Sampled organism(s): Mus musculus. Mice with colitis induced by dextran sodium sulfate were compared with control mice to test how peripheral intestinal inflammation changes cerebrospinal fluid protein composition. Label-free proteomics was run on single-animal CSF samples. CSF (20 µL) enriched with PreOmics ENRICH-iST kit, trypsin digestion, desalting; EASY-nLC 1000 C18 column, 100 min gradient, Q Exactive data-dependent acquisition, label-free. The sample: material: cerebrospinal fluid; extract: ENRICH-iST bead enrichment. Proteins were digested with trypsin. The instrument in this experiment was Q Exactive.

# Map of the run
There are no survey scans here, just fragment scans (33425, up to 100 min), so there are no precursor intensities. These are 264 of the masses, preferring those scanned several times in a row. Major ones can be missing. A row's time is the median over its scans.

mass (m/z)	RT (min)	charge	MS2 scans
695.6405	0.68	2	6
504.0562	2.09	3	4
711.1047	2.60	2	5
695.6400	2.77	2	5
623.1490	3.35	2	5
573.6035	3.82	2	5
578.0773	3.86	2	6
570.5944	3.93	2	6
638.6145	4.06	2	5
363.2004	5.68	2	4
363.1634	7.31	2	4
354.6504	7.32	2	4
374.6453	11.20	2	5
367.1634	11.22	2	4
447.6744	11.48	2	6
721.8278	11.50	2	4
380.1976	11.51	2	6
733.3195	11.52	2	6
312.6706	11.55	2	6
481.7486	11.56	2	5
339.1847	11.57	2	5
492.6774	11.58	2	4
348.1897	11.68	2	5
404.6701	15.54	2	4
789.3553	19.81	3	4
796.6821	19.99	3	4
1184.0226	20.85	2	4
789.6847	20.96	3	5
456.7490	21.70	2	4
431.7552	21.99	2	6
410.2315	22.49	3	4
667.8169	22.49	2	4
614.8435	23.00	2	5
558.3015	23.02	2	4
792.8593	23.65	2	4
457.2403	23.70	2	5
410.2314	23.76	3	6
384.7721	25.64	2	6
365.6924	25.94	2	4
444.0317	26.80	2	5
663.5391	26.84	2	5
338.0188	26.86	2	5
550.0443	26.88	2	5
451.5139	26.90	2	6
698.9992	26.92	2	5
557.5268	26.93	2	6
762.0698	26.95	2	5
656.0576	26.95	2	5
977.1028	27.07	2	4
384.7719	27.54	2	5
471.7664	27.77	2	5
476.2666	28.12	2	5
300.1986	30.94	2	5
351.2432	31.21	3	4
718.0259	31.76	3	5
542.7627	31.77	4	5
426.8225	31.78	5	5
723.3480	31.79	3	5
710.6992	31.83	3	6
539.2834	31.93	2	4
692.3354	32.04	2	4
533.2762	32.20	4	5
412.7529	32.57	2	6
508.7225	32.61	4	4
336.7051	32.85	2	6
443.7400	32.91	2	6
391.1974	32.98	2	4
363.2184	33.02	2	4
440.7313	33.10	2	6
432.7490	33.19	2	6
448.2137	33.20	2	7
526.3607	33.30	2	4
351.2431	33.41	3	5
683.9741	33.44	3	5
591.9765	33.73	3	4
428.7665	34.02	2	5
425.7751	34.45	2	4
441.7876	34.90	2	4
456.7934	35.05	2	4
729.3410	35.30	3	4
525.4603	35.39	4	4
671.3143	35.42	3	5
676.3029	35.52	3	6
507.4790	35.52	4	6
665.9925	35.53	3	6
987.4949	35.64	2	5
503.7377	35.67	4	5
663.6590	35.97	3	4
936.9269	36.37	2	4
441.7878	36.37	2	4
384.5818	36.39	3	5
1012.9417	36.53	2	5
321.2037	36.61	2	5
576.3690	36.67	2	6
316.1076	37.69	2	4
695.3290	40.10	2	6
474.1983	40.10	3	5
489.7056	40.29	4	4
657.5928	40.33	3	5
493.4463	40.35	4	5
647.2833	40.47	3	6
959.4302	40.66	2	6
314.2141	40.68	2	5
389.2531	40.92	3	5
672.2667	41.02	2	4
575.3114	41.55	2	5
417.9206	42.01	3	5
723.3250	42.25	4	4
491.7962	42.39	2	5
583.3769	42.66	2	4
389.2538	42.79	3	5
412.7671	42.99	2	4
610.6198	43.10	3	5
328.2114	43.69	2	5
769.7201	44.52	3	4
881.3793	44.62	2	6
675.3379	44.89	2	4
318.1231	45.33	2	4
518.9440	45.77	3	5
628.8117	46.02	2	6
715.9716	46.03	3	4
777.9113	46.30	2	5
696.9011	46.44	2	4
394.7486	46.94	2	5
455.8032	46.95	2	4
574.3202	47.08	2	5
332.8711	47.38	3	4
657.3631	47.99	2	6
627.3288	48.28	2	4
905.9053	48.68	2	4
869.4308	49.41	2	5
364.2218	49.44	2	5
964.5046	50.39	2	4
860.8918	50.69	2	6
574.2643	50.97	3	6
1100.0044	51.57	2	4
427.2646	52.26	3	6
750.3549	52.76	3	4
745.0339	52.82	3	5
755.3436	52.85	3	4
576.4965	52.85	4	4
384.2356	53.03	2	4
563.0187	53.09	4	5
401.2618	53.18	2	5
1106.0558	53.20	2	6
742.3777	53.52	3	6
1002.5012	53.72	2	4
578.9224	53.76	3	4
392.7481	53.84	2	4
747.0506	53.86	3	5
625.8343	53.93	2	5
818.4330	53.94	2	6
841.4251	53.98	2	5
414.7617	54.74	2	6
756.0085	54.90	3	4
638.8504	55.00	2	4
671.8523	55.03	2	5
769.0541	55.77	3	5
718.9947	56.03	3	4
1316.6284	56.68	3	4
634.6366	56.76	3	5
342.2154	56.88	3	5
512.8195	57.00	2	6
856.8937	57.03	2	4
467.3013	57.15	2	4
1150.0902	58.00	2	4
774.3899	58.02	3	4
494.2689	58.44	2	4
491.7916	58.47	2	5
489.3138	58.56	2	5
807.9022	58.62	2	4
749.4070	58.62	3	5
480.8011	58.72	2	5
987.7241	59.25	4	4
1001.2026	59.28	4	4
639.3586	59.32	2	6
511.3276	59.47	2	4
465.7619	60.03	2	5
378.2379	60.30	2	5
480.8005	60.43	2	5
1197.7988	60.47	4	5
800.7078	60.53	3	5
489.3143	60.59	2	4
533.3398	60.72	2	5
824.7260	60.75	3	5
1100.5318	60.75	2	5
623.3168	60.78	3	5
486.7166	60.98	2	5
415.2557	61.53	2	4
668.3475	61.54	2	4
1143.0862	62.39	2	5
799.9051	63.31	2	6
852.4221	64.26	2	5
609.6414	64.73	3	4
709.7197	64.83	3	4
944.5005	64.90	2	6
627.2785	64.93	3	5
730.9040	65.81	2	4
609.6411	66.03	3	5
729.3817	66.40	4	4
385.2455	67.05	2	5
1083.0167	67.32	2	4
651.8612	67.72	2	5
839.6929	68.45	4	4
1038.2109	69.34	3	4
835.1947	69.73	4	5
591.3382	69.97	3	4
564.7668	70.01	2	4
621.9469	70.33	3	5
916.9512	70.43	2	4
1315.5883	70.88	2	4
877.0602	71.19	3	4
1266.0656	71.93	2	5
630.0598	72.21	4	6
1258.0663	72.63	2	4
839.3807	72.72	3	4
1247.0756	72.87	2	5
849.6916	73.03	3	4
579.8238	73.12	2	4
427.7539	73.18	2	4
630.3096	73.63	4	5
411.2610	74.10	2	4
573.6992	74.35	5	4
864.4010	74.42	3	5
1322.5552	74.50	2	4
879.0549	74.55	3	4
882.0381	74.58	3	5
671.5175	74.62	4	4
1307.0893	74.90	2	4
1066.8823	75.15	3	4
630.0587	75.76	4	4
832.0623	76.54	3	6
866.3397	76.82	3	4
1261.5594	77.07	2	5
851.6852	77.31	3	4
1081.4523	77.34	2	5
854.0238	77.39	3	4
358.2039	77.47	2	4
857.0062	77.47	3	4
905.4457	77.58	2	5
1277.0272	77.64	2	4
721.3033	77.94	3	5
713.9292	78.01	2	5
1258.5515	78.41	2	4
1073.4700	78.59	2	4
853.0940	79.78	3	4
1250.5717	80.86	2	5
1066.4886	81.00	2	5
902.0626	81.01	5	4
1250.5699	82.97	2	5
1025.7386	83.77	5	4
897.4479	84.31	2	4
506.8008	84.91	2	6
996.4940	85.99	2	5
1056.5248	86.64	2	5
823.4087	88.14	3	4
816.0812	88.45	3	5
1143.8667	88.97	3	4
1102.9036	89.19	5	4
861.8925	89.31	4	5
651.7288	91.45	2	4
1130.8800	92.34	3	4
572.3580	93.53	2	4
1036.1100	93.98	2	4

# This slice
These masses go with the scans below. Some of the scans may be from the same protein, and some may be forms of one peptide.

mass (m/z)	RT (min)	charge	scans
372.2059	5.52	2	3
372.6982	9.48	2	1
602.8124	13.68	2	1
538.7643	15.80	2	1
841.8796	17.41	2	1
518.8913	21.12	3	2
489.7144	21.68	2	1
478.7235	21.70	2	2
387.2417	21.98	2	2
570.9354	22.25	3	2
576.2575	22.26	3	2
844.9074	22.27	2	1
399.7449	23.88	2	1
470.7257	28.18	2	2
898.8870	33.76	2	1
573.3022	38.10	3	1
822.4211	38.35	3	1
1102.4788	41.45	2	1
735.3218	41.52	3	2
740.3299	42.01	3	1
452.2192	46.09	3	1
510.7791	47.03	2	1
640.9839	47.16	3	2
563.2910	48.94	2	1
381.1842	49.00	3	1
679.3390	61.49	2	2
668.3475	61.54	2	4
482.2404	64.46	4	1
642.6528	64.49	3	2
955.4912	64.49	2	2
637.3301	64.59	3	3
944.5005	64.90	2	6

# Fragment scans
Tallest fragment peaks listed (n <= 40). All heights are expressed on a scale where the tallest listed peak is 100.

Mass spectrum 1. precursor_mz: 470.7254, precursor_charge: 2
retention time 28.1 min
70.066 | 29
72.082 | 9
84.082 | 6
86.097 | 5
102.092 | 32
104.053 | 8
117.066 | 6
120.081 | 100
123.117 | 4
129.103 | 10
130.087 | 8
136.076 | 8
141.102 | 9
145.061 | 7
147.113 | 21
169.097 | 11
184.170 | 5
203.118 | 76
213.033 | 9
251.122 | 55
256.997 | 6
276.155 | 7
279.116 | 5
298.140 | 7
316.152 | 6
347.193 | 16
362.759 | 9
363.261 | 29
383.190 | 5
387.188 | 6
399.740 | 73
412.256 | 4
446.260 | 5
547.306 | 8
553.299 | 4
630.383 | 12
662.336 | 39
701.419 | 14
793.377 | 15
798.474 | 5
Call: FMDTVAEK
Estimated confidence: secure, 99%
Fragment assignments: 120.081 [immonium F] | 251.122 [a(2)] | 662.336 [y(6)] | 147.113 [y(1)] | 347.193 [y(3)] | 793.377 [y(7)] | 129.103 [y(1)-H2O] | 72.082 [immonium V] | 130.087 [y(1)-NH3] | 104.053 [immonium M] | 547.306 [y(5)] | 298.140 [int. DTV-H2O] | 276.155 [y(2)] | 84.082 [immonium K-NH3] | 316.152 [int. DTV] | 387.188 [int. DTVA] | 446.260 [y(4)] | 279.116 [b(2)]

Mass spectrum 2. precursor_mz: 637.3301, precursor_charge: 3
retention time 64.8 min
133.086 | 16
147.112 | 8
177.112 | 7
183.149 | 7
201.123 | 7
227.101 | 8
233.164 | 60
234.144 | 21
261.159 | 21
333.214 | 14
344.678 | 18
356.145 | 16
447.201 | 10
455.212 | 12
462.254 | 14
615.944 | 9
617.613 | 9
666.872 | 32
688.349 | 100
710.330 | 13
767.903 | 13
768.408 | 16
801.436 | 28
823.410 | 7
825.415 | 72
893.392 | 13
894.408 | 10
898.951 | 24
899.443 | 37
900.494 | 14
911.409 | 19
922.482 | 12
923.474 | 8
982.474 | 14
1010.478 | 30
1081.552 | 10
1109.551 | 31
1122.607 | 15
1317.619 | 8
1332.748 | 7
Call: unknown

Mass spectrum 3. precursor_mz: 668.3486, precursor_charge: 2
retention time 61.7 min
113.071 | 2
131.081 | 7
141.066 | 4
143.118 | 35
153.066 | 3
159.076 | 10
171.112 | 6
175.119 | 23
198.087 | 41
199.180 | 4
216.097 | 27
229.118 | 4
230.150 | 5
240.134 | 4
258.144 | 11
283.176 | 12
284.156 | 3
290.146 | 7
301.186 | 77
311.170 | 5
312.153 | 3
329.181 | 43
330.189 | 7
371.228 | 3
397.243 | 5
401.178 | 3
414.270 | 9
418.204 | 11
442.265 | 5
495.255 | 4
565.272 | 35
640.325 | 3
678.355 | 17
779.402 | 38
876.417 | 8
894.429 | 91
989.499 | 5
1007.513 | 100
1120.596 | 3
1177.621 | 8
Call: ASGIIDTLFQDR
Estimated confidence: secure, 99%
Fragment assignments: 1007.513 [y(8)] | 894.429 [y(7)] | 301.186 [a(4)] | 329.181 [b(4)] | 198.087 [b(3)-H2O] | 779.402 [y(6)] | 143.118 [int. GI-CO] | 565.272 [y(4)] | 216.097 [b(3)] | 175.119 [y(1)] | 678.355 [y(5)] | 418.204 [y(3)] | 258.144 [int. SGI] | 159.076 [b(2)] | 414.270 [a(5)] | 876.417 [y(7)-H2O] | 1177.621 [y(10)] | 290.146 [y(2)] | 131.081 [a(2)] | 171.112 [int. GI] | 442.265 [b(5)] | 311.170 [b(4)-H2O] | 989.499 [y(8)-H2O] | 495.255 [y(8)-H2O²⁺] | 141.066 [b(2)-H2O] | 240.134 [int. SGI-H2O] | 229.118 [int. ID] | 1120.596 [y(9)] | 371.228 [int. SGII] | 401.178 [y(3)-NH3] | 640.325 [b(7)-H2O]

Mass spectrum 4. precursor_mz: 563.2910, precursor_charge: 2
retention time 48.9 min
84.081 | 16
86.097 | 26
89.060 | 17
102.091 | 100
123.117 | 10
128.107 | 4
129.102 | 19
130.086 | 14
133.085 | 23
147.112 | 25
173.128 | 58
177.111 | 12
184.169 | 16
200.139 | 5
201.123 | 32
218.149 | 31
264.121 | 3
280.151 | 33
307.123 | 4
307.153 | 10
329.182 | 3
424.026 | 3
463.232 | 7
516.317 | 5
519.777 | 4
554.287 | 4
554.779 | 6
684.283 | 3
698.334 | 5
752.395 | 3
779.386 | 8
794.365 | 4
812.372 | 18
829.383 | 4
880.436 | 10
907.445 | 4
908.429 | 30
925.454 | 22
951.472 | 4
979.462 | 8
Call: SLLNSLEEAK with a sodium ion in place of a proton (+21.982 Da); the site is not settled
Estimated confidence: probable, 90%
Fragment assignments: 173.128 [a(2)] | 201.123 [b(2)] | 218.149 [y(2)] | 908.429 [b(8)] | 86.097 [immonium L/I] | 147.112 [y(1)] | 925.454 [y(8)] | 129.102 [y(1)-H2O] | 812.372 [y(7)] | 84.081 [immonium K-NH3] | 130.086 [y(1)-NH3] | 880.436 [a(8)] | 779.386 [b(7)] | 979.462 [b(9)] | 463.232 [y(8)²⁺] | 554.779 [prec-NH3²⁺] | 698.334 [y(6)] | 200.139 [y(2)-H2O] | 951.472 [a(9)] | 794.365 [y(7)-H2O] | 907.445 [y(8)-H2O] | 554.287 [prec-H2O²⁺] | 519.777 [y(9)²⁺] | 329.182 [y(3)-H2O]

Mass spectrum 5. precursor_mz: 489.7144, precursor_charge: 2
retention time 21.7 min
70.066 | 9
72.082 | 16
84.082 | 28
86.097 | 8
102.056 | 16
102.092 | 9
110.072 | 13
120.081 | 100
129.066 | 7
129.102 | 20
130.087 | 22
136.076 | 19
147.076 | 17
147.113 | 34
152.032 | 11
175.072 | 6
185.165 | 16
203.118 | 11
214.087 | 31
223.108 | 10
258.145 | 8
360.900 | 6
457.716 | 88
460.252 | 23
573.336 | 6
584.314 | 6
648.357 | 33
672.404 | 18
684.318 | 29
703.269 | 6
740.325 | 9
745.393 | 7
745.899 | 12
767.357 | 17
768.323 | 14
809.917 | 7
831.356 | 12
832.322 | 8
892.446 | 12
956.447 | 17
Call: FM[Oxidation]DTVAEK + a sodium ion in place of a proton (+21.982 Da) (site open)
Estimated confidence: uncertain, 40%
Also possible: anything else (uncertain, 60%)
Fragment assignments: 120.081 [immonium F] | 457.716 [prec-CH4SO²⁺] | 147.113 [y(1)] | 684.318 [y(6)] | 84.082 [immonium K-NH3] | 130.087 [y(1)-NH3] | 129.102 [y(1)-H2O] | 767.357 [y(7)-CH4SO] | 72.082 [immonium V] | 831.356 [y(7)] | 832.322 [b(7)]

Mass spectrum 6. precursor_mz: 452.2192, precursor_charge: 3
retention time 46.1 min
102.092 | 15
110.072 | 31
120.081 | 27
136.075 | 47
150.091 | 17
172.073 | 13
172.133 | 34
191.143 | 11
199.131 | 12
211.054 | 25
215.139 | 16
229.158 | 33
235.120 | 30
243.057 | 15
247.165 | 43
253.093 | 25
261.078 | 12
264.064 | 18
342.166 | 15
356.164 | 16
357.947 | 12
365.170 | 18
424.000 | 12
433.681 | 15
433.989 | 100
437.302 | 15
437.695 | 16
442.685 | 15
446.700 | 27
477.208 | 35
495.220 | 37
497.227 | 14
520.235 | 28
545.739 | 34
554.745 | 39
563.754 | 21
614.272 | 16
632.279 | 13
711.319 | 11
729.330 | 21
Call: ELHDPHYFSPI
Estimated confidence: secure, 98%
Fragment assignments: 136.075 [immonium Y] | 554.745 [b(9)-H2O²⁺] | 495.220 [b(4)] | 477.208 [b(4)-H2O] | 229.158 [y(2)] | 110.072 [immonium H] | 235.120 [int. PH] | 520.235 [b(8)²⁺] | 120.081 [immonium F] | 446.700 [b(7)²⁺] | 253.093 [int. HD] | 563.754 [b(9)²⁺] | 729.330 [b(6)] | 365.170 [b(6)²⁺] | 437.695 [b(7)-H2O²⁺] | 215.139 [a(2)] | 356.164 [b(6)-H2O²⁺] | 632.279 [int. PHYFS] | 711.319 [b(6)-H2O]

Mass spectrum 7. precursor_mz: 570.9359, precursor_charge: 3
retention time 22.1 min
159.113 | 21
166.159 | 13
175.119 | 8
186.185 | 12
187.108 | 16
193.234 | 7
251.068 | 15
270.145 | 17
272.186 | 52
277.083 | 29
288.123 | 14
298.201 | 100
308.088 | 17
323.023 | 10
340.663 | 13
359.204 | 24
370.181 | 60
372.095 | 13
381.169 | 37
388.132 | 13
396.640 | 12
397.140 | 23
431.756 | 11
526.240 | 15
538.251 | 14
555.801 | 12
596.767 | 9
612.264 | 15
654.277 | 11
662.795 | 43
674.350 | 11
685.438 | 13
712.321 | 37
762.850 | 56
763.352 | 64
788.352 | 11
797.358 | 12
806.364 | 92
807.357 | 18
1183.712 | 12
Call: VSTVTTHSSDSEVPSR with a sodium ion in place of a proton (+21.982 Da); the site is not settled
Estimated confidence: probable, 90%
Fragment assignments: 806.364 [y(15)²⁺] | 763.352 [y(14)²⁺ isotope] | 762.850 [y(14)²⁺] | 662.795 [y(12)²⁺] | 712.321 [y(13)²⁺] | 359.204 [y(3)] | 159.113 [a(2)] | 270.145 [b(3)-H2O] | 187.108 [b(2)] | 612.264 [y(11)²⁺] | 797.358 [y(15)-H2O²⁺] | 674.350 [y(6)] | 654.277 [y(12)-NH3²⁺] | 175.119 [y(1)]

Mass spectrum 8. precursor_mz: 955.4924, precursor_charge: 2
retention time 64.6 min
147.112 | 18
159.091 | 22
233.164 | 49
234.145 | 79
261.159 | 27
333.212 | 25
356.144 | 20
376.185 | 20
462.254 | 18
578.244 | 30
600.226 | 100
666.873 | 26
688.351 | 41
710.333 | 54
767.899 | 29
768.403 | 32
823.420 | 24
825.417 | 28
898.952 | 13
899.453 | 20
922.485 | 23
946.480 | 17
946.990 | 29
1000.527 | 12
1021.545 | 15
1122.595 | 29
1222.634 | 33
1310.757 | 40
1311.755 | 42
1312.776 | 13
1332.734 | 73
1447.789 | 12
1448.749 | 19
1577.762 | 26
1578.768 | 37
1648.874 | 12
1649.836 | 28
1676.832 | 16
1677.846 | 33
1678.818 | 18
Call: LFDSDPITVVLPEEVSK with a sodium ion in place of a proton (+21.982 Da); the site is not settled
Estimated confidence: probable, 90%
Fragment assignments: 234.145 [y(2)] | 1332.734 [y(12)] | 710.333 [y(6)] | 233.164 [a(2)] | 1578.768 [b(14) isotope] | 768.403 [y(14)²⁺ isotope] | 578.244 [b(5)] | 767.899 [y(14)²⁺] | 1122.595 [y(10)] | 1649.836 [y(15)] | 825.417 [y(15)²⁺] | 261.159 [b(2)] | 666.873 [y(12)²⁺] | 1577.762 [b(14)] | 333.212 [y(3)] | 823.420 [y(7)] | 922.485 [y(8)] | 376.185 [b(3)] | 899.453 [y(16)²⁺ isotope] | 147.112 [y(1)] | 462.254 [y(4)] | 946.480 [prec-H2O²⁺] | 1676.832 [b(15)] | 1021.545 [y(9)] | 898.952 [y(16)²⁺]

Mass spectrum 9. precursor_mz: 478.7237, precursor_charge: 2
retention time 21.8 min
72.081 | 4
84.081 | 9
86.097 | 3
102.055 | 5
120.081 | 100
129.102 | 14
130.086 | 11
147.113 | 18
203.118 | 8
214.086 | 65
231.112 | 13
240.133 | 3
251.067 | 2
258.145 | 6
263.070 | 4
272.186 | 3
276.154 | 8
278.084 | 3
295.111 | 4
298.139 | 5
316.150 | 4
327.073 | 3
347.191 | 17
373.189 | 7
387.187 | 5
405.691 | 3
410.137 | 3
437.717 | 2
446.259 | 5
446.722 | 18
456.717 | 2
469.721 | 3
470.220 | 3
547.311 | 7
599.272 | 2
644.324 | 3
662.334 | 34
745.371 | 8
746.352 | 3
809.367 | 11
Against scan 1, the neutral mass is about 16.00 Da heavier. Shared peaks include that scan's y(1), y(2), y(3), y(4), y(5) and y(6). Moved by the same mass: scan 1's b(2) to 295.111, y(7) to 809.367.
Call: FM[Oxidation]DTVAEK
Estimated confidence: secure, 99%
Fragment assignments: 120.081 [immonium F] | 662.334 [y(6)] | 446.722 [prec-CH4SO²⁺] | 147.113 [y(1)] | 347.191 [y(3)] | 129.102 [y(1)-H2O] | 231.112 [b(2)-CH4SO] | 130.086 [y(1)-NH3] | 809.367 [y(7)] | 84.081 [immonium K-NH3] | 745.371 [y(7)-CH4SO] | 276.154 [y(2)] | 547.311 [y(5)] | 258.145 [y(2)-H2O] | 387.187 [int. DTVA] | 298.139 [int. DTV-H2O] | 446.259 [y(4)] | 102.055 [immonium E] | 295.111 [b(2)] | 263.070 [int. M[Oxidation]D] | 72.081 [immonium V] | 316.150 [int. DTV] | 470.220 [prec-H2O²⁺ isotope] | 410.137 [b(3)] | 469.721 [prec-H2O²⁺] | 644.324 [y(6)-H2O]

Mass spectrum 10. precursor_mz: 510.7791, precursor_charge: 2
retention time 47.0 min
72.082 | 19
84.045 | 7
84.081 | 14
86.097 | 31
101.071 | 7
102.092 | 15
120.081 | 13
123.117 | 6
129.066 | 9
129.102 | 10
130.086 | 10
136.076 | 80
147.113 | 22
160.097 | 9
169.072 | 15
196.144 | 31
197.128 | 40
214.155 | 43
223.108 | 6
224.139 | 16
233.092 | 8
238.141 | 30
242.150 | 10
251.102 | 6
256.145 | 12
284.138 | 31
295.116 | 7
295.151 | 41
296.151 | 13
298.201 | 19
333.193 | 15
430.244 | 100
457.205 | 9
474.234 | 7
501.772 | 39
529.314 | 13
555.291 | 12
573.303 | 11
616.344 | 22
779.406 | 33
Call: QIYSVPWK
Estimated confidence: secure, 99%
Fragment assignments: 430.244 [y(3)] | 136.076 [immonium Y] | 214.155 [a(2)] | 197.128 [int. VP] | 501.772 [prec-H2O²⁺] | 779.406 [y(6)] | 86.097 [immonium L/I] | 284.138 [int. PW] | 147.113 [y(1)] | 616.344 [y(5)] | 72.082 [immonium V] | 224.139 [b(2)-H2O] | 333.193 [y(2)] | 84.081 [immonium K-NH3] | 529.314 [y(4)] | 256.145 [int. PW-CO] | 573.303 [b(5)-H2O] | 129.102 [y(1)-H2O] | 242.150 [b(2)] | 130.086 [y(1)-NH3] | 233.092 [int. YS-H2O] | 474.234 [b(4)-H2O] | 101.071 [a(1)] | 84.045 [immonium Q-NH3] | 251.102 [int. YS] | 223.108 [int. YS-CO]

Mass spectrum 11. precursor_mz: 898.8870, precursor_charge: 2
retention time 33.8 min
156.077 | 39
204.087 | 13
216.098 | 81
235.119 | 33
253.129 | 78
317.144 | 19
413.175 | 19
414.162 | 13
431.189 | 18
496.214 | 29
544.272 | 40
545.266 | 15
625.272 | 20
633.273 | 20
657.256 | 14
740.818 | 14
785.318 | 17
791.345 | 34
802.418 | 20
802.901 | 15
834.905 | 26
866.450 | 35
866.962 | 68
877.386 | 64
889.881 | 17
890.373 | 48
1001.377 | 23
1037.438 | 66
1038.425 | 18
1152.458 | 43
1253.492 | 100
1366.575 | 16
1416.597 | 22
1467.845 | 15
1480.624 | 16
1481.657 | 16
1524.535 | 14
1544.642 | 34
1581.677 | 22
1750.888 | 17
Call: SQTNLTDC[Carbamidomethyl]PFHDQPH
Estimated confidence: secure, 99%
Fragment assignments: 1253.492 [y(10)] | 216.098 [b(2)] | 253.129 [y(2)] | 1037.438 [y(8)] | 877.386 [y(7)] | 890.373 [prec-NH3²⁺] | 1152.458 [y(9)] | 544.272 [b(5)] | 156.077 [y(1)] | 1544.642 [b(13)] | 791.345 [y(13)²⁺] | 235.119 [y(2)-H2O] | 496.214 [y(4)] | 1416.597 [b(12)] | 1581.677 [y(13)] | 633.273 [y(5)] | 625.272 [int. PFHDQ] | 413.175 [b(4)-H2O] | 317.144 [b(3)] | 431.189 [b(4)] | 889.881 [prec-H2O²⁺] | 1366.575 [y(11)] | 1480.624 [y(12)] | 740.818 [y(12)²⁺] | 414.162 [b(4)-NH3]

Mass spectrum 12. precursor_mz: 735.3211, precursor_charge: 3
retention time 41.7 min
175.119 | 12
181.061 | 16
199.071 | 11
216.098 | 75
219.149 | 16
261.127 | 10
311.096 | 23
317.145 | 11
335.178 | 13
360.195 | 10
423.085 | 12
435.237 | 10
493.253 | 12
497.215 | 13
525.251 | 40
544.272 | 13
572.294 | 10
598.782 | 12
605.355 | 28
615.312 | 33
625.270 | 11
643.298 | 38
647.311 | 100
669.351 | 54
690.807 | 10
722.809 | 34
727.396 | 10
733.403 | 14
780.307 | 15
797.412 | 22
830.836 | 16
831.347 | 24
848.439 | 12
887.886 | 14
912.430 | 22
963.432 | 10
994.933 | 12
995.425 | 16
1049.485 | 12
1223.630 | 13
Relative to scan 11, this peptide measures about 407.18 Da heavier. The peaks in common include scan 11's b(2), b(3) and b(5). Shifted by that mass, divided by the ion's charge: that scan's y(13)²⁺ to 994.933 (y(16)²⁺ here).
Call: SQTNLTDC[Trioxidation]PFHDQPHLM[Oxidation]R
Estimated confidence: probable, 90%
Fragment assignments: 647.311 [y(10)²⁺] | 216.098 [b(2)] | 669.351 [y(5)] | 525.251 [y(8)²⁺] | 722.809 [y(11)²⁺] | 615.312 [y(10)-CH4SO²⁺] | 605.355 [y(5)-CH4SO] | 797.412 [y(6)] | 912.430 [y(7)] | 497.215 [int. PFHD] | 335.178 [y(5)²⁺] | 544.272 [b(5)] | 493.253 [y(8)-CH4SO²⁺] | 1049.485 [y(8)] | 175.119 [y(1)] | 598.782 [y(9)²⁺] | 848.439 [y(7)-CH4SO] | 994.933 [y(16)²⁺] | 625.270 [int. PFHDQ] | 317.145 [b(3)] | 199.071 [b(2)-NH3] | 572.294 [y(4)] | 261.127 [int. LM[Oxidation]] | 435.237 [y(3)] | 690.807 [y(11)-CH4SO²⁺]

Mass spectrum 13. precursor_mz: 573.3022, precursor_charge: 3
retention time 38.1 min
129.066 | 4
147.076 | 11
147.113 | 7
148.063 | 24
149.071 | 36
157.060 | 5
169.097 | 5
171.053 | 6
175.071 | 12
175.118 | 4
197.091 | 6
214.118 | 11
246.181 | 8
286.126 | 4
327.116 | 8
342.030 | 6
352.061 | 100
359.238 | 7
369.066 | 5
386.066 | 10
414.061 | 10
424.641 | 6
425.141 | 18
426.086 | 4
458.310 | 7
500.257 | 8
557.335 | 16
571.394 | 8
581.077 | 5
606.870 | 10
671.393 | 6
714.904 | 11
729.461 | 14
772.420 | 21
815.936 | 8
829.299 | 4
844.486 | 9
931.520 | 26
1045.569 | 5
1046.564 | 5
Call: SSDSEVPSRVTEVVVK
Estimated confidence: secure, 99%
Fragment assignments: 772.420 [y(14)²⁺] | 557.335 [y(10)²⁺] | 175.071 [b(2)] | 147.076 [a(2)] | 714.904 [y(13)²⁺] | 606.870 [y(11)²⁺] | 246.181 [y(2)] | 815.936 [y(15)²⁺] | 147.113 [y(1)] | 671.393 [y(12)²⁺] | 157.060 [b(2)-H2O]

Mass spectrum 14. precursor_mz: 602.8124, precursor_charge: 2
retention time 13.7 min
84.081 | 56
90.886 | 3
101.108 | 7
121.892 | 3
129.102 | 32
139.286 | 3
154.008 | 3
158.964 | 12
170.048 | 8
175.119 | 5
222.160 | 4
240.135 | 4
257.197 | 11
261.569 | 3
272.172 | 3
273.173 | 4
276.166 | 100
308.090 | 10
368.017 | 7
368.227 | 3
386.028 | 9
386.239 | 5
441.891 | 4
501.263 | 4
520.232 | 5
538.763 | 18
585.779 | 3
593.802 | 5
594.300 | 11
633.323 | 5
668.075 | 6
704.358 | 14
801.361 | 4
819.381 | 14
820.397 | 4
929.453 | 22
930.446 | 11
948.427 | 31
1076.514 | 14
Call: KKEDALEDTR
Estimated confidence: secure, 99%
Fragment assignments: 276.166 [y(2)] | 84.081 [immonium K-NH3] | 948.427 [y(8)] | 929.453 [b(8)] | 538.763 [y(9)²⁺] | 819.381 [y(7)] | 1076.514 [y(9)] | 704.358 [y(6)] | 594.300 [prec-NH3²⁺] | 257.197 [b(2)] | 101.108 [a(1)] | 386.239 [b(3)] | 520.232 [y(4)] | 593.802 [prec-H2O²⁺] | 633.323 [y(5)] | 175.119 [y(1)] | 501.263 [b(4)] | 368.227 [b(3)-H2O]

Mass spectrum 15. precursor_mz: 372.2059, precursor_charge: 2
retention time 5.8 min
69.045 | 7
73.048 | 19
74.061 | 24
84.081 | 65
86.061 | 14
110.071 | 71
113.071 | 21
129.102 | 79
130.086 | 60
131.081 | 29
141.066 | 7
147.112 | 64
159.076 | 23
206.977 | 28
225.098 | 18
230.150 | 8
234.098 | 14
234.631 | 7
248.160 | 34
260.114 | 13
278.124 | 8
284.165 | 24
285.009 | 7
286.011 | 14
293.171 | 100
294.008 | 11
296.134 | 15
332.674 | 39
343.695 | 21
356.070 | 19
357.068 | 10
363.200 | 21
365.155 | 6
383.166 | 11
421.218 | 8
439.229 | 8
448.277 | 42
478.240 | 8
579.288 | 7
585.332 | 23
Call: GTHSLTK
Estimated confidence: secure, 99%
Fragment assignments: 293.171 [y(5)²⁺] | 129.102 [y(1)-H2O] | 110.071 [immonium H] | 84.081 [immonium K-NH3] | 147.112 [y(1)] | 130.086 [y(1)-NH3] | 448.277 [y(4)] | 248.160 [y(2)] | 131.081 [a(2)] | 74.061 [immonium T] | 284.165 [y(5)-H2O²⁺] | 159.076 [b(2)] | 585.332 [y(5)] | 343.695 [y(6)²⁺] | 363.200 [prec-H2O²⁺] | 225.098 [int. HS] | 296.134 [b(3)] | 383.166 [b(4)] | 439.229 [int. THSL] | 230.150 [y(2)-H2O] | 478.240 [b(5)-H2O] | 278.124 [b(3)-H2O] | 141.066 [b(2)-H2O] | 579.288 [b(6)-H2O] | 365.155 [b(4)-H2O]

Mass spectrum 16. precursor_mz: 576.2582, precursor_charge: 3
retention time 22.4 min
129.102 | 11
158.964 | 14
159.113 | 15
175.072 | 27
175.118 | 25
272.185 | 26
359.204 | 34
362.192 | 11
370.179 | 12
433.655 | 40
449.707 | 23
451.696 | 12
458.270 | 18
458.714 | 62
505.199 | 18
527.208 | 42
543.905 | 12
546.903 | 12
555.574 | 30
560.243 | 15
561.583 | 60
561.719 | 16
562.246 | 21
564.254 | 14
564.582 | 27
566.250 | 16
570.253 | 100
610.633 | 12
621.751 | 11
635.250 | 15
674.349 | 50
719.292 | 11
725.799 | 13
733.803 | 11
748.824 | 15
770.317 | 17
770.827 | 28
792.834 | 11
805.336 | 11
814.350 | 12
Call: VSTVTTHSSDSEVPSR plus a potassium ion in place of a proton (+37.956 Da), site not determined
Estimated confidence: uncertain, 40%
Also possible: anything else (uncertain, 60%)
Fragment assignments: 570.253 [prec-H2O³⁺] | 674.349 [y(6)] | 527.208 [b(10)²⁺] | 359.204 [y(3)] | 770.827 [y(14)²⁺] | 175.118 [y(1)] | 458.270 [y(4)] | 561.719 [b(11)-H2O²⁺] | 635.250 [b(12)²⁺] | 159.113 [a(2)] | 814.350 [y(15)²⁺] | 805.336 [y(15)-H2O²⁺]

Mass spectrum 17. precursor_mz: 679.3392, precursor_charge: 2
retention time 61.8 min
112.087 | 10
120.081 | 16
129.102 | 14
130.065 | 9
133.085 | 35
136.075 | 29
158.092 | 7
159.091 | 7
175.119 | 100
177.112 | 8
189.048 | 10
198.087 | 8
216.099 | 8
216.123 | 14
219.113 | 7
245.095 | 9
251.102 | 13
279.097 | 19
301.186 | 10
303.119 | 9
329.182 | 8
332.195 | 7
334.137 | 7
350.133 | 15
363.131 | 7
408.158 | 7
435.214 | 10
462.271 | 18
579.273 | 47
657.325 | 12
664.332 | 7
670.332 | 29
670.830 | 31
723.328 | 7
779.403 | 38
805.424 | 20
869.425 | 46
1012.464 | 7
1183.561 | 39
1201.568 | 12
Call: unidentified

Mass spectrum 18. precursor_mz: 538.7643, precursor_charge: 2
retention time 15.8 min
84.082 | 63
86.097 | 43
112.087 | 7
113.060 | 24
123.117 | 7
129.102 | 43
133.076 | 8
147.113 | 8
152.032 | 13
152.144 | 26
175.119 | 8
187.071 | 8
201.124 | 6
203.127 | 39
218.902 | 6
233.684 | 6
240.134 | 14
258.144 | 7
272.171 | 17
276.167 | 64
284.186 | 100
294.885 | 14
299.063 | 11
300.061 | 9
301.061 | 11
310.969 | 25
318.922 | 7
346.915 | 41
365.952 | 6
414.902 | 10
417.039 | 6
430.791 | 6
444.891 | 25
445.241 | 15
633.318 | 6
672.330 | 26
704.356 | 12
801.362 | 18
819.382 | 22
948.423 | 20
Relative to scan 14, this peptide measures about 128.10 Da lighter. The peaks in common include that scan's y(1), y(2), y(5), y(6), y(7) and y(8). Shifted by that mass: that scan's b(3) to 258.144 (b(2) here), b(8) to 801.362 (b(7) here).
Call: KEDALEDTR
Estimated confidence: secure, 99%
Fragment assignments: 276.167 [y(2)] | 84.082 [immonium K-NH3] | 86.097 [immonium L/I] | 819.382 [y(7)] | 948.423 [y(8)] | 801.362 [b(7)] | 240.134 [b(2)-H2O] | 704.356 [y(6)] | 175.119 [y(1)] | 112.087 [immonium R-NH3] | 258.144 [b(2)] | 633.318 [y(5)]

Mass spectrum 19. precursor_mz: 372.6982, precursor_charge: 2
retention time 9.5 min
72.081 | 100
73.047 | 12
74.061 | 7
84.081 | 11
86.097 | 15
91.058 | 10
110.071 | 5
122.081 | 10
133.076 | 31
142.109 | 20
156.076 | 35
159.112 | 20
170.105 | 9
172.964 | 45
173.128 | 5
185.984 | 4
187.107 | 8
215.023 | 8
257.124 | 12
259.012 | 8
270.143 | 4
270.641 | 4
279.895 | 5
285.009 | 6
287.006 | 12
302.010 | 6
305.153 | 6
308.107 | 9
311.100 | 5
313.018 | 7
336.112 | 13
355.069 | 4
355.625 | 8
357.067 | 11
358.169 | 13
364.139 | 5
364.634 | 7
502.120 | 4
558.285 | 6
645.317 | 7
Call: VSTVTTH
Estimated confidence: secure, 98%
Fragment assignments: 72.081 [immonium V] | 156.076 [y(1)] | 159.112 [a(2)] | 358.169 [y(3)] | 257.124 [y(2)] | 187.107 [b(2)] | 74.061 [immonium T] | 645.317 [y(6)] | 558.285 [y(5)] | 110.071 [immonium H] | 270.641 [y(5)-H2O²⁺] | 270.143 [b(3)-H2O]

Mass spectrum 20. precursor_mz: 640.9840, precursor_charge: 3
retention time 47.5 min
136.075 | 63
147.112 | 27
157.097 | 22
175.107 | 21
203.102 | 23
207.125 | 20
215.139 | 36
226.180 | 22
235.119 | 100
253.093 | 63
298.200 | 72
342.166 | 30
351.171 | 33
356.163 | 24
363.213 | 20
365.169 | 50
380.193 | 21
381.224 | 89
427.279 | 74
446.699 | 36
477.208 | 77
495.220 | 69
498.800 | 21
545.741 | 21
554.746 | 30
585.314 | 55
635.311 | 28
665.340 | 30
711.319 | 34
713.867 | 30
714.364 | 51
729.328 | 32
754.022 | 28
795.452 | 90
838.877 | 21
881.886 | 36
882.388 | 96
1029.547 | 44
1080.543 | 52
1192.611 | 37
Against scan 6, the neutral mass is about 566.29 Da heavier. Recurring here: scan 6's b(4), b(6), b(6)²⁺ and b(7)²⁺. Shifted by that mass: scan 6's y(2) to 795.452 (y(7) here).
Call: ELHDPHYFSPIGFPHK
Estimated confidence: secure, 99%
Fragment assignments: 235.119 [int. PH] | 795.452 [y(7)] | 381.224 [y(3)] | 477.208 [b(4)-H2O] | 495.220 [b(4)] | 136.075 [immonium Y] | 253.093 [int. HD] | 585.314 [y(5)] | 714.364 [y(12)²⁺ isotope] | 365.169 [b(6)²⁺] | 1029.547 [y(9)] | 1192.611 [y(10)] | 446.699 [b(7)²⁺] | 215.139 [a(2)] | 711.319 [b(6)-H2O] | 729.328 [b(6)] | 665.340 [y(11)²⁺] | 713.867 [y(12)²⁺] | 554.746 [b(9)-H2O²⁺] | 635.311 [prec-NH3³⁺] | 147.112 [y(1)] | 356.163 [b(6)-H2O²⁺] | 380.193 [b(3)] | 207.125 [int. PH-CO] | 363.213 [y(3)-H2O]

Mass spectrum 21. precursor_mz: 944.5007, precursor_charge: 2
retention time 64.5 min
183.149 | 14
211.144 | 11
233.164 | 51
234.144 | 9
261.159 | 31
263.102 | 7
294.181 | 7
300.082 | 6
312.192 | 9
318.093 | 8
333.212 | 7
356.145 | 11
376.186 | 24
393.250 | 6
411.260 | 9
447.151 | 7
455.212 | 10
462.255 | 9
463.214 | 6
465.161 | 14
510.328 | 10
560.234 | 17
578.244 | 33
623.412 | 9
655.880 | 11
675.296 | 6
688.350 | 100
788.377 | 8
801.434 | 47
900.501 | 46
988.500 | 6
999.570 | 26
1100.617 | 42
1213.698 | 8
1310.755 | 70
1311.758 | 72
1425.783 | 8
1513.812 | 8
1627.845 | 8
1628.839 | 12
Compared with scan 8, the neutral mass is about 21.98 Da lighter. Recurring here: scan 8's b(2), b(3), b(5), y(2), y(3) and y(4). Moved by the same mass: that scan's y(6) to 688.350, y(7) to 801.434, y(8) to 900.501, y(9) to 999.570, y(10) to 1100.617.
Call: LFDSDPITVVLPEEVSK
Estimated confidence: secure, 99%
Fragment assignments: 688.350 [y(6)] | 1311.758 [y(12) isotope] | 1310.755 [y(12)] | 233.164 [a(2)] | 801.434 [y(7)] | 900.501 [y(8)] | 1100.617 [y(10)] | 578.244 [b(5)] | 261.159 [b(2)] | 999.570 [y(9)] | 376.186 [b(3)] | 560.234 [b(5)-H2O] | 183.149 [int. PI-CO] | 465.161 [int. FDSD] | 1628.839 [y(15) isotope] | 211.144 [int. PI] | 356.145 [int. PEE] | 655.880 [y(12)²⁺] | 510.328 [int. PITVV] | 455.212 [int. PEEV] | 312.192 [int. PIT] | 411.260 [int. PITV] | 462.255 [y(4)] | 234.144 [y(2)] | 623.412 [int. PITVVL] | 1425.783 [y(13)] | 788.377 [b(7)] | 318.093 [int. DSD] | 1213.698 [y(11)] | 1627.845 [y(15)] | 294.181 [int. PIT-H2O] | 263.102 [int. FD] | 333.212 [y(3)] | 300.082 [int. DSD-H2O] | 463.214 [b(4)] | 988.500 [b(9)] | 675.296 [b(6)]

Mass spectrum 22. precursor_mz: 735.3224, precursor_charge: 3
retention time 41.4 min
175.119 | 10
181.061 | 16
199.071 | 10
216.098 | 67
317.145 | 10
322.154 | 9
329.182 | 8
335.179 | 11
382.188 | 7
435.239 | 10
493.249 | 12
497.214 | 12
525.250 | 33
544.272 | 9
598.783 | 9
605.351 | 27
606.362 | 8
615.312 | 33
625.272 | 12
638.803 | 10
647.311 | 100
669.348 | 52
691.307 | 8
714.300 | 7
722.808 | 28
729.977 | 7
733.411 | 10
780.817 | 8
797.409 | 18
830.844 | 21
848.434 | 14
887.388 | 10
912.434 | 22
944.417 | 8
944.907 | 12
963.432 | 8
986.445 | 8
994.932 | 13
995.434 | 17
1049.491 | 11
The same precursor as scan 12 and at about the same time. Recurring here: scan 12's y(6), y(7), y(8), y(8)²⁺, y(9)²⁺, y(10)²⁺, y(11)²⁺ and y(16)²⁺.
Call: SQTNLTDC[Trioxidation]PFHDQPHLM[Oxidation]R
Estimated confidence: probable, 90%
Fragment assignments: 647.311 [y(10)²⁺] | 216.098 [b(2)] | 669.348 [y(5)] | 615.312 [y(10)-CH4SO²⁺] | 525.250 [y(8)²⁺] | 722.808 [y(11)²⁺] | 605.351 [y(5)-CH4SO] | 912.434 [y(7)] | 830.844 [y(13)²⁺] | 797.409 [y(6)] | 995.434 [y(16)²⁺ isotope] | 848.434 [y(7)-CH4SO] | 994.932 [y(16)²⁺] | 497.214 [int. PFHD] | 625.272 [int. PFHDQ] | 493.249 [y(8)-CH4SO²⁺] | 335.179 [y(5)²⁺] | 1049.491 [y(8)] | 733.411 [y(6)-CH4SO] | 199.071 [b(2)-NH3] | 317.145 [b(3)] | 638.803 [y(10)-NH3²⁺] | 175.119 [y(1)] | 887.388 [y(14)²⁺] | 435.239 [y(3)] | 544.272 [b(5)] | 322.154 [y(2)] | 598.783 [y(9)²⁺] | 944.417 [y(15)²⁺] | 329.182 [int. TNL] | 382.188 [int. PFH] | 714.300 [y(11)-NH3²⁺]

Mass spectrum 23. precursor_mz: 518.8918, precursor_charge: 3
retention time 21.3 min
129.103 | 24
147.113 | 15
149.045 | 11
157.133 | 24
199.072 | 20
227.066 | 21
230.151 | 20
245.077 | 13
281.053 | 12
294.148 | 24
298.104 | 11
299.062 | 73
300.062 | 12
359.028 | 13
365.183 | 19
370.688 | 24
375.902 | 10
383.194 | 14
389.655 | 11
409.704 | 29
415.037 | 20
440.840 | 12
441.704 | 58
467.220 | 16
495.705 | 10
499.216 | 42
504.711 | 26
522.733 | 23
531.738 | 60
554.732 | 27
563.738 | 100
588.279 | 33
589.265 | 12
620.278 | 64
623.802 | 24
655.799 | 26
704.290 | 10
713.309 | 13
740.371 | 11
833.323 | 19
Call: EDALEDTRDSEM[Oxidation]K
Estimated confidence: secure, 99%
Fragment assignments: 563.738 [y(9)²⁺] | 620.278 [y(10)²⁺] | 531.738 [y(9)-CH4SO²⁺] | 441.704 [y(7)²⁺] | 499.216 [y(8)²⁺] | 588.279 [y(10)-CH4SO²⁺] | 409.704 [y(7)-CH4SO²⁺] | 554.732 [y(9)-H2O²⁺] | 655.799 [y(11)²⁺] | 129.103 [y(1)-H2O] | 623.802 [y(11)-CH4SO²⁺] | 294.148 [y(2)] | 227.066 [b(2)-H2O] | 230.151 [y(2)-CH4SO] | 467.220 [y(8)-CH4SO²⁺] | 147.113 [y(1)] | 713.309 [y(12)²⁺] | 245.077 [b(2)] | 298.104 [b(3)-H2O]

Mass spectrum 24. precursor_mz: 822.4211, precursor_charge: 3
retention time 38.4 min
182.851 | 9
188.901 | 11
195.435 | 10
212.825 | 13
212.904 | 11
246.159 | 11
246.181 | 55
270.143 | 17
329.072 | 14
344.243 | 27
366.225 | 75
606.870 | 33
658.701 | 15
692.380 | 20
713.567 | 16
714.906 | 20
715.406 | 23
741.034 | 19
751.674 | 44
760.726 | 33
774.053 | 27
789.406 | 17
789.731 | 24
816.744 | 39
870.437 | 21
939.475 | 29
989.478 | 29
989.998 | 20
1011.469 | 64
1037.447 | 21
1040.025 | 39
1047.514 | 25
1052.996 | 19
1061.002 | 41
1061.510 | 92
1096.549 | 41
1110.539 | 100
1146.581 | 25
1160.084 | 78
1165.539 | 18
Call: VSTVTTHSSDSEVPSRVTEVVVK and a sodium ion in place of a proton (+21.982 Da), position not fixed by the fragments
Estimated confidence: uncertain, 40%
Also possible: anything else (uncertain, 60%)
Fragment assignments: 1110.539 [b(21)²⁺] | 1061.510 [b(20)²⁺ isotope] | 1160.084 [b(22)²⁺] | 1011.469 [b(19)²⁺] | 246.181 [y(2)] | 1061.002 [b(20)²⁺] | 816.744 [prec-NH3³⁺] | 1040.025 [y(19)²⁺] | 606.870 [y(11)²⁺] | 989.478 [y(18)²⁺] | 715.406 [y(13)²⁺ isotope] | 1037.447 [b(10)] | 870.437 [y(16)²⁺] | 714.906 [y(13)²⁺] | 270.143 [b(3)-H2O]

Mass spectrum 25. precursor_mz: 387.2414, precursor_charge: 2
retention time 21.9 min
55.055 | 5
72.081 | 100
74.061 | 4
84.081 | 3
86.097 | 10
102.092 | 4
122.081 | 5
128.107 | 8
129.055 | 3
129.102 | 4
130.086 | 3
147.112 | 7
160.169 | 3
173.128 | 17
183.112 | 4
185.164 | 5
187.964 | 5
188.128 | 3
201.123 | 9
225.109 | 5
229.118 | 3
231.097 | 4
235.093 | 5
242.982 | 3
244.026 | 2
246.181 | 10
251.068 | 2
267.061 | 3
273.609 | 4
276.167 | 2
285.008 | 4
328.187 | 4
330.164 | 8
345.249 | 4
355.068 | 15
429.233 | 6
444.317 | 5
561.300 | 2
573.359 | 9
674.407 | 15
Call: VTEVVVK
Estimated confidence: secure, 99%
Fragment assignments: 72.081 [immonium V] | 173.128 [a(2)] | 674.407 [y(6)] | 246.181 [y(2)] | 573.359 [y(5)] | 201.123 [b(2)] | 330.164 [b(3)] | 147.112 [y(1)] | 429.233 [b(4)] | 444.317 [y(4)] | 345.249 [y(3)] | 231.097 [int. TE] | 328.187 [int. EVV] | 74.061 [immonium T] | 183.112 [b(2)-H2O] | 129.102 [y(1)-H2O] | 229.118 [int. EV] | 84.081 [immonium K-NH3] | 130.086 [y(1)-NH3]

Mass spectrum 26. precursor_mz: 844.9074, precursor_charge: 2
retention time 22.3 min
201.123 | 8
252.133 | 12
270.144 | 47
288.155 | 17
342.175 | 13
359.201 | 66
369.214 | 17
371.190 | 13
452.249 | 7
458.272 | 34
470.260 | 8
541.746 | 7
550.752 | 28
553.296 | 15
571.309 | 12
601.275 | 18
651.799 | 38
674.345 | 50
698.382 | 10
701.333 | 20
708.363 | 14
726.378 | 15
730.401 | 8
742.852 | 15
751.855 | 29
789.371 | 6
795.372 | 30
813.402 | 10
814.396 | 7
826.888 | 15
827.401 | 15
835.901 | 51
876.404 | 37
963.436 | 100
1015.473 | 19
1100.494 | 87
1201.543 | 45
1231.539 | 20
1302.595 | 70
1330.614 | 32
Relative to scan 7, this peptide measures about 21.99 Da lighter. Recurring here: that scan's y(3) and y(6). Shifted by that mass, divided by the ion's charge: that scan's y(11)²⁺ to 601.275, y(12)²⁺ to 651.799, y(13)²⁺ to 701.333, y(14)²⁺ to 751.855, y(15)²⁺ to 795.372.
Call: VSTVTTHSSDSEVPSR
Estimated confidence: secure, 99%
Fragment assignments: 963.436 [y(9)] | 1100.494 [y(10)] | 1302.595 [y(12)] | 359.201 [y(3)] | 835.901 [prec-H2O²⁺] | 674.345 [y(6)] | 270.144 [b(3)-H2O] | 1201.543 [y(11)] | 651.799 [y(12)²⁺] | 876.404 [y(8)] | 458.272 [y(4)] | 1330.614 [b(13)] | 795.372 [y(15)²⁺] | 751.855 [y(14)²⁺] | 550.752 [y(10)²⁺] | 1231.539 [b(12)] | 701.333 [y(13)²⁺] | 1015.473 [b(10)] | 601.275 [y(11)²⁺] | 369.214 [b(4)-H2O] | 288.155 [b(3)] | 726.378 [b(7)] | 742.852 [y(14)-H2O²⁺] | 708.363 [b(7)-H2O] | 342.175 [y(3)-NH3] | 571.309 [b(6)-H2O] | 698.382 [a(7)] | 813.402 [b(8)] | 201.123 [int. TV] | 470.260 [b(5)-H2O] | 541.746 [y(10)-H2O²⁺] | 789.371 [y(7)]

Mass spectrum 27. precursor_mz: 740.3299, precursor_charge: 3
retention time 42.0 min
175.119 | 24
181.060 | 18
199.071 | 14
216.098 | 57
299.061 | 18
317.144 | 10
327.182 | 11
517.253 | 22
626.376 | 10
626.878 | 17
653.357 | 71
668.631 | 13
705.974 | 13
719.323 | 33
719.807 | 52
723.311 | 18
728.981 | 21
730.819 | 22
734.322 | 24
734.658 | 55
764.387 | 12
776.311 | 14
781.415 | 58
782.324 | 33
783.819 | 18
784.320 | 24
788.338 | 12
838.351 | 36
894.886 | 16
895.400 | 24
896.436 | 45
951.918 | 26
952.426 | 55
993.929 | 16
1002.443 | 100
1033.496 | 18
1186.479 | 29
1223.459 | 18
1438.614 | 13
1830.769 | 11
Compared with scan 11, the neutral mass is about 422.21 Da heavier. The peaks in common include scan 11's b(2) and b(3). Shifted by that mass, divided by the ion's charge: that scan's y(12)²⁺ to 951.918 (y(15)²⁺ here), y(13)²⁺ to 1002.443 (y(16)²⁺ here).
Call: SQTNLTDC[Carbamidomethyl]PFHDQPHLMR with a sodium ion in place of a proton (+21.982 Da); the site is not settled
Estimated confidence: probable, 90%
Fragment assignments: 1002.443 [y(16)²⁺] | 653.357 [y(5)] | 781.415 [y(6)] | 216.098 [b(2)] | 734.658 [prec-NH3³⁺] | 952.426 [y(15)²⁺ isotope] | 896.436 [y(7)] | 838.351 [y(13)²⁺] | 719.323 [y(11)²⁺] | 782.324 [b(7)] | 1186.479 [b(10)] | 951.918 [y(15)²⁺] | 175.119 [y(1)] | 734.322 [prec-H2O³⁺] | 784.320 [b(13)²⁺ isotope] | 517.253 [y(8)²⁺] | 783.819 [b(13)²⁺] | 1033.496 [y(8)] | 894.886 [y(14)²⁺] | 993.929 [y(16)-NH3²⁺] | 199.071 [b(2)-NH3] | 668.631 [y(16)³⁺] | 764.387 [y(6)-NH3] | 327.182 [y(5)²⁺] | 317.144 [b(3)]

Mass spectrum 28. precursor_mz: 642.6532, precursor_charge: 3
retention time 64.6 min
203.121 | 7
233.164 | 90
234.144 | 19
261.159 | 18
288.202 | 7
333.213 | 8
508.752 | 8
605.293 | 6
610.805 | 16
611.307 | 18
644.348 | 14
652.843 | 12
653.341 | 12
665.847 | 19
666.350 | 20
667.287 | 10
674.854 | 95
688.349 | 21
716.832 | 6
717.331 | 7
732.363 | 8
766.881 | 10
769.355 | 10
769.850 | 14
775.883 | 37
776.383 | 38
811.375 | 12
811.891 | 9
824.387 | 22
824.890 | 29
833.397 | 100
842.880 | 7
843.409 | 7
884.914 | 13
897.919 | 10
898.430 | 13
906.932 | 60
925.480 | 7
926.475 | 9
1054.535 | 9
Call: LFDSDPITVVLPEEVSK with a calcium ion in place of two protons (+37.947 Da); the site is not settled
Estimated confidence: uncertain, 40%
Also possible: anything else (uncertain, 60%)
Fragment assignments: 833.397 [y(15)²⁺] | 674.854 [y(12)²⁺] | 233.164 [a(2)] | 906.932 [y(16)²⁺] | 776.383 [y(14)²⁺ isotope] | 775.883 [y(14)²⁺] | 824.890 [y(15)-NH3²⁺] | 824.387 [y(15)-H2O²⁺] | 666.350 [y(12)-H2O²⁺ isotope] | 234.144 [y(2)] | 665.847 [y(12)-H2O²⁺] | 261.159 [b(2)] | 897.919 [y(16)-H2O²⁺] | 766.881 [y(14)-H2O²⁺] | 333.213 [y(3)] | 732.363 [y(13)²⁺]

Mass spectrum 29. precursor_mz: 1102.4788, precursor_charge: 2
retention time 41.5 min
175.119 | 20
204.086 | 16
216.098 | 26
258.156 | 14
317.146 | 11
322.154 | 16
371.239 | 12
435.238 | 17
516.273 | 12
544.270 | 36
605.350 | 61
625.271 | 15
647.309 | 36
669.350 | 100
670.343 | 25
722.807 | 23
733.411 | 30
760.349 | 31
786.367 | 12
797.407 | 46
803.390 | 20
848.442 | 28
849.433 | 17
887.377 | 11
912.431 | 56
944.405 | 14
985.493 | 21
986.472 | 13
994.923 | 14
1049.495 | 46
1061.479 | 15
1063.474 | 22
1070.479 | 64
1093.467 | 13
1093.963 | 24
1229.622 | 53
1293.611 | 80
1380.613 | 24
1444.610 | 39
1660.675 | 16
The same neutral mass as scan 12, in a different charge state and at about the same time. The peaks in common include scan 12's y(3), y(5), y(6), y(7), y(8), y(10)²⁺, y(11)²⁺ and y(16)²⁺.
Call: SQTNLTDC[Trioxidation]PFHDQPHLM[Oxidation]R
Estimated confidence: probable, 90%
Fragment assignments: 669.350 [y(5)] | 1293.611 [y(10)] | 1070.479 [prec-CH4SO²⁺] | 605.350 [y(5)-CH4SO] | 912.431 [y(7)] | 1229.622 [y(10)-CH4SO] | 1049.495 [y(8)] | 797.407 [y(6)] | 1444.610 [y(11)] | 647.309 [y(10)²⁺] | 544.270 [b(5)] | 760.349 [b(7)] | 733.411 [y(6)-CH4SO] | 216.098 [b(2)] | 1093.963 [prec-NH3²⁺] | 1380.613 [y(11)-CH4SO] | 722.807 [y(11)²⁺] | 985.493 [y(8)-CH4SO] | 175.119 [y(1)] | 435.238 [y(3)] | 1660.675 [y(13)] | 322.154 [y(2)] | 625.271 [int. PFHDQ] | 994.923 [y(16)²⁺] | 944.405 [y(15)²⁺] | 258.156 [y(2)-CH4SO] | 1093.467 [prec-H2O²⁺] | 371.239 [y(3)-CH4SO] | 516.273 [a(5)] | 887.377 [y(14)²⁺] | 317.146 [b(3)]

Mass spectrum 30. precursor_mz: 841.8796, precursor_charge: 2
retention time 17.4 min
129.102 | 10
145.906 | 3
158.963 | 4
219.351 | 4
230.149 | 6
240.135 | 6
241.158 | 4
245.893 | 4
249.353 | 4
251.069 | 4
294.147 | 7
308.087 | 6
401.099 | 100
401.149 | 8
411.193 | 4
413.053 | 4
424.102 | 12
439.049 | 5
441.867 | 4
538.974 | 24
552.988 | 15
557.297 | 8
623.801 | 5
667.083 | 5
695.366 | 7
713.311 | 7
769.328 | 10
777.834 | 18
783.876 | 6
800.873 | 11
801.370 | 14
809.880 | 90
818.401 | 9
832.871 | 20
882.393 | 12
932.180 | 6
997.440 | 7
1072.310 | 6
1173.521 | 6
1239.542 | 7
Compared with scan 18, the neutral mass is about 606.23 Da heavier. Recurring here: that scan's b(7). Shifted by that mass: that scan's y(2) to 882.393 (y(7) here), y(5) to 1239.542 (y(10) here).
Call: KEDALEDTRDSEM[Oxidation]K
Estimated confidence: secure, 99%
Fragment assignments: 809.880 [prec-CH4SO²⁺] | 832.871 [prec-H2O²⁺] | 777.834 [y(13)²⁺] | 801.370 [b(7)] | 882.393 [y(7)] | 129.102 [y(1)-H2O] | 769.328 [y(13)-NH3²⁺] | 818.401 [y(7)-CH4SO] | 557.297 [b(5)] | 713.311 [y(12)²⁺] | 294.147 [y(2)] | 997.440 [y(8)] | 1239.542 [y(10)] | 240.135 [b(2)-H2O] | 230.149 [a(2)] | 1173.521 [b(10)]

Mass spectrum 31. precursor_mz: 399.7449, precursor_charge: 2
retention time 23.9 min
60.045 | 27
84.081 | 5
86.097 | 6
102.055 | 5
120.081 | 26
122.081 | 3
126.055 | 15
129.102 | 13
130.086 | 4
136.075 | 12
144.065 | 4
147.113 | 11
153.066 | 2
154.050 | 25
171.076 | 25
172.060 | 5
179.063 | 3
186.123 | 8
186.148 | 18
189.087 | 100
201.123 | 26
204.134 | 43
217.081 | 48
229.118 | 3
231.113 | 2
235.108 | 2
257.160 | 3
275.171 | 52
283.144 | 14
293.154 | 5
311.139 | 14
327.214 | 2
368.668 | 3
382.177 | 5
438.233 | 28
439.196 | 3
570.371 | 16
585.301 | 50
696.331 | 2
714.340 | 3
Call: KGAPGLAGK
Estimated confidence: uncertain, 50%
Also possible: anything else (uncertain, 50%)
Fragment assignments: 275.171 [y(3)] | 204.134 [y(2)] | 129.102 [y(1)-H2O] | 147.113 [y(1)] | 186.123 [b(2)] | 86.097 [immonium L/I] | 84.081 [immonium K-NH3] | 130.086 [y(1)-NH3] | 257.160 [b(3)]

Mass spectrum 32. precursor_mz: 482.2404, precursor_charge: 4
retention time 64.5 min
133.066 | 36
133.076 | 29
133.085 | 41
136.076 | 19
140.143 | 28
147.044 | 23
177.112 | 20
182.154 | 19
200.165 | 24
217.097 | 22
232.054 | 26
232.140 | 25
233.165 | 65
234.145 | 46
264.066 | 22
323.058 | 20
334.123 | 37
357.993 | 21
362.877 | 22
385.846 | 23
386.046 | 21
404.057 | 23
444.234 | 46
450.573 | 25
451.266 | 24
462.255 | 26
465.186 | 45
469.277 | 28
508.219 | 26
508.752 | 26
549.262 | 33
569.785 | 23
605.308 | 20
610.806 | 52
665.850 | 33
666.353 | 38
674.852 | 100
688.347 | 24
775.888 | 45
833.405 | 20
Call: no reliable match

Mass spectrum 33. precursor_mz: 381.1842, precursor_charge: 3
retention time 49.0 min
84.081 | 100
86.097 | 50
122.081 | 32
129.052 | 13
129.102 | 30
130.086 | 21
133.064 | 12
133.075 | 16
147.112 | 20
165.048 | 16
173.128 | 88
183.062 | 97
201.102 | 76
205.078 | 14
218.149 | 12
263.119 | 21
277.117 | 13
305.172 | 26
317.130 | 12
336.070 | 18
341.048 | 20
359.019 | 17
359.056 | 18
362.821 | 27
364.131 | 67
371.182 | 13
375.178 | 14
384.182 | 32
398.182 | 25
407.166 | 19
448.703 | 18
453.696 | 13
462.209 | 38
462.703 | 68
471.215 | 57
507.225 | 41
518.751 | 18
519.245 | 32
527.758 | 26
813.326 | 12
Call: SLLNSLEEAK + a calcium ion in place of two protons (+37.947 Da) (site open)
Estimated confidence: uncertain, 40%
Also possible: anything else (uncertain, 60%)
Fragment assignments: 84.081 [immonium K-NH3] | 173.128 [a(2)] | 462.703 [y(8)-NH3²⁺] | 471.215 [y(8)²⁺] | 86.097 [immonium L/I] | 462.209 [y(8)-H2O²⁺] | 519.245 [y(9)-NH3²⁺] | 129.102 [y(1)-H2O] | 527.758 [y(9)²⁺] | 130.086 [y(1)-NH3] | 147.112 [y(1)] | 518.751 [y(9)-H2O²⁺] | 375.178 [prec-H2O³⁺] | 218.149 [y(2)]

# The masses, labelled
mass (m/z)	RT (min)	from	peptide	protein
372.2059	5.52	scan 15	GTHSLTK	Cst3
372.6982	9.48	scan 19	VSTVTTH	Clu
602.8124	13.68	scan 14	KKEDALEDTR	Clu
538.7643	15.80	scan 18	KEDALEDTR	Clu
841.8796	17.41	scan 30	KEDALEDTRDSEM[Oxidation]K	Clu
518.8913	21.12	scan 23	EDALEDTRDSEM[Oxidation]K	Clu
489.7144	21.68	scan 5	FM[Oxidation]DTVAEK + a sodium ion in place of a proton (+21.982 Da) (site open) (only a guess)	Clu, if the peptide is right
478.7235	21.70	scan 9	FM[Oxidation]DTVAEK	Clu
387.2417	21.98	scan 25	VTEVVVK	Clu
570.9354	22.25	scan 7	VSTVTTHSSDSEVPSR with a sodium ion in place of a proton (+21.982 Da) (unlocalised)	Clu
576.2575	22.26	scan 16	VSTVTTHSSDSEVPSR, carrying a potassium ion in place of a proton (+37.956 Da) at an undetermined site (only a guess)	Clu, if the peptide is right
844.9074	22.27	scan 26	VSTVTTHSSDSEVPSR	Clu
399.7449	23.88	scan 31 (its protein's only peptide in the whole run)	KGAPGLAGK (only a guess)	Col6a2, if the peptide is right (rests on one peptide)
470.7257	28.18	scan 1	FMDTVAEK	Clu
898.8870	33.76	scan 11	SQTNLTDC[Carbamidomethyl]PFHDQPH	Cst3
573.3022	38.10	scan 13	SSDSEVPSRVTEVVVK	Clu
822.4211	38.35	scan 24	VSTVTTHSSDSEVPSRVTEVVVK, carrying a sodium ion in place of a proton (+21.982 Da) at an undetermined site (only a guess)	Clu, if the peptide is right
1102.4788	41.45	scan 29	SQTNLTDC[Trioxidation]PFHDQPHLM[Oxidation]R	Cst3
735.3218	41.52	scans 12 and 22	SQTNLTDC[Trioxidation]PFHDQPHLM[Oxidation]R	Cst3
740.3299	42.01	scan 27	SQTNLTDC[Carbamidomethyl]PFHDQPHLMR and a sodium ion in place of a proton (+21.982 Da), position not fixed by the fragments	Cst3
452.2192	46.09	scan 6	ELHDPHYFSPI	Clu
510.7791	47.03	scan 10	QIYSVPWK	Cst3
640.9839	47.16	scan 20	ELHDPHYFSPIGFPHK	Clu
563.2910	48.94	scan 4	SLLNSLEEAK and a sodium ion in place of a proton (+21.982 Da), position not fixed by the fragments	Clu
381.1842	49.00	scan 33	SLLNSLEEAK with a calcium ion in place of two protons (+37.947 Da); the site is not settled (only a guess)	Clu, if the peptide is right
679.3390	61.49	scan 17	no label	-
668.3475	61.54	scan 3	ASGIIDTLFQDR	Clu
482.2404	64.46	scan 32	no label	-
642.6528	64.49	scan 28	LFDSDPITVVLPEEVSK + a calcium ion in place of two protons (+37.947 Da) (site open) (only a guess)	Clu, if the peptide is right
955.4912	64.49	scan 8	LFDSDPITVVLPEEVSK and a sodium ion in place of a proton (+21.982 Da), position not fixed by the fragments	Clu
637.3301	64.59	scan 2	no label	-
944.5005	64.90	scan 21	LFDSDPITVVLPEEVSK	Clu

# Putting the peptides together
- Scans 1, 3, 4, 6, 7, 8, 9, 13, 14, 18, 19, 20, 21, 23, 25, 26 and 30: 14 peptides of Clusterin (Clu, Q06890). These scans cover residues 68-77, 79-93, 182-193, 198-213, 385-424 and 429-436 of its 448 residues. Scans 5, 16, 24, 28 and 33 may belong here too.
- Scans 10, 11, 12, 15, 22, 27 and 29: 4 peptides of Cystatin-C (Cst3, P21460). These scans cover residues 96-113 and 120-134 of its 140 residues.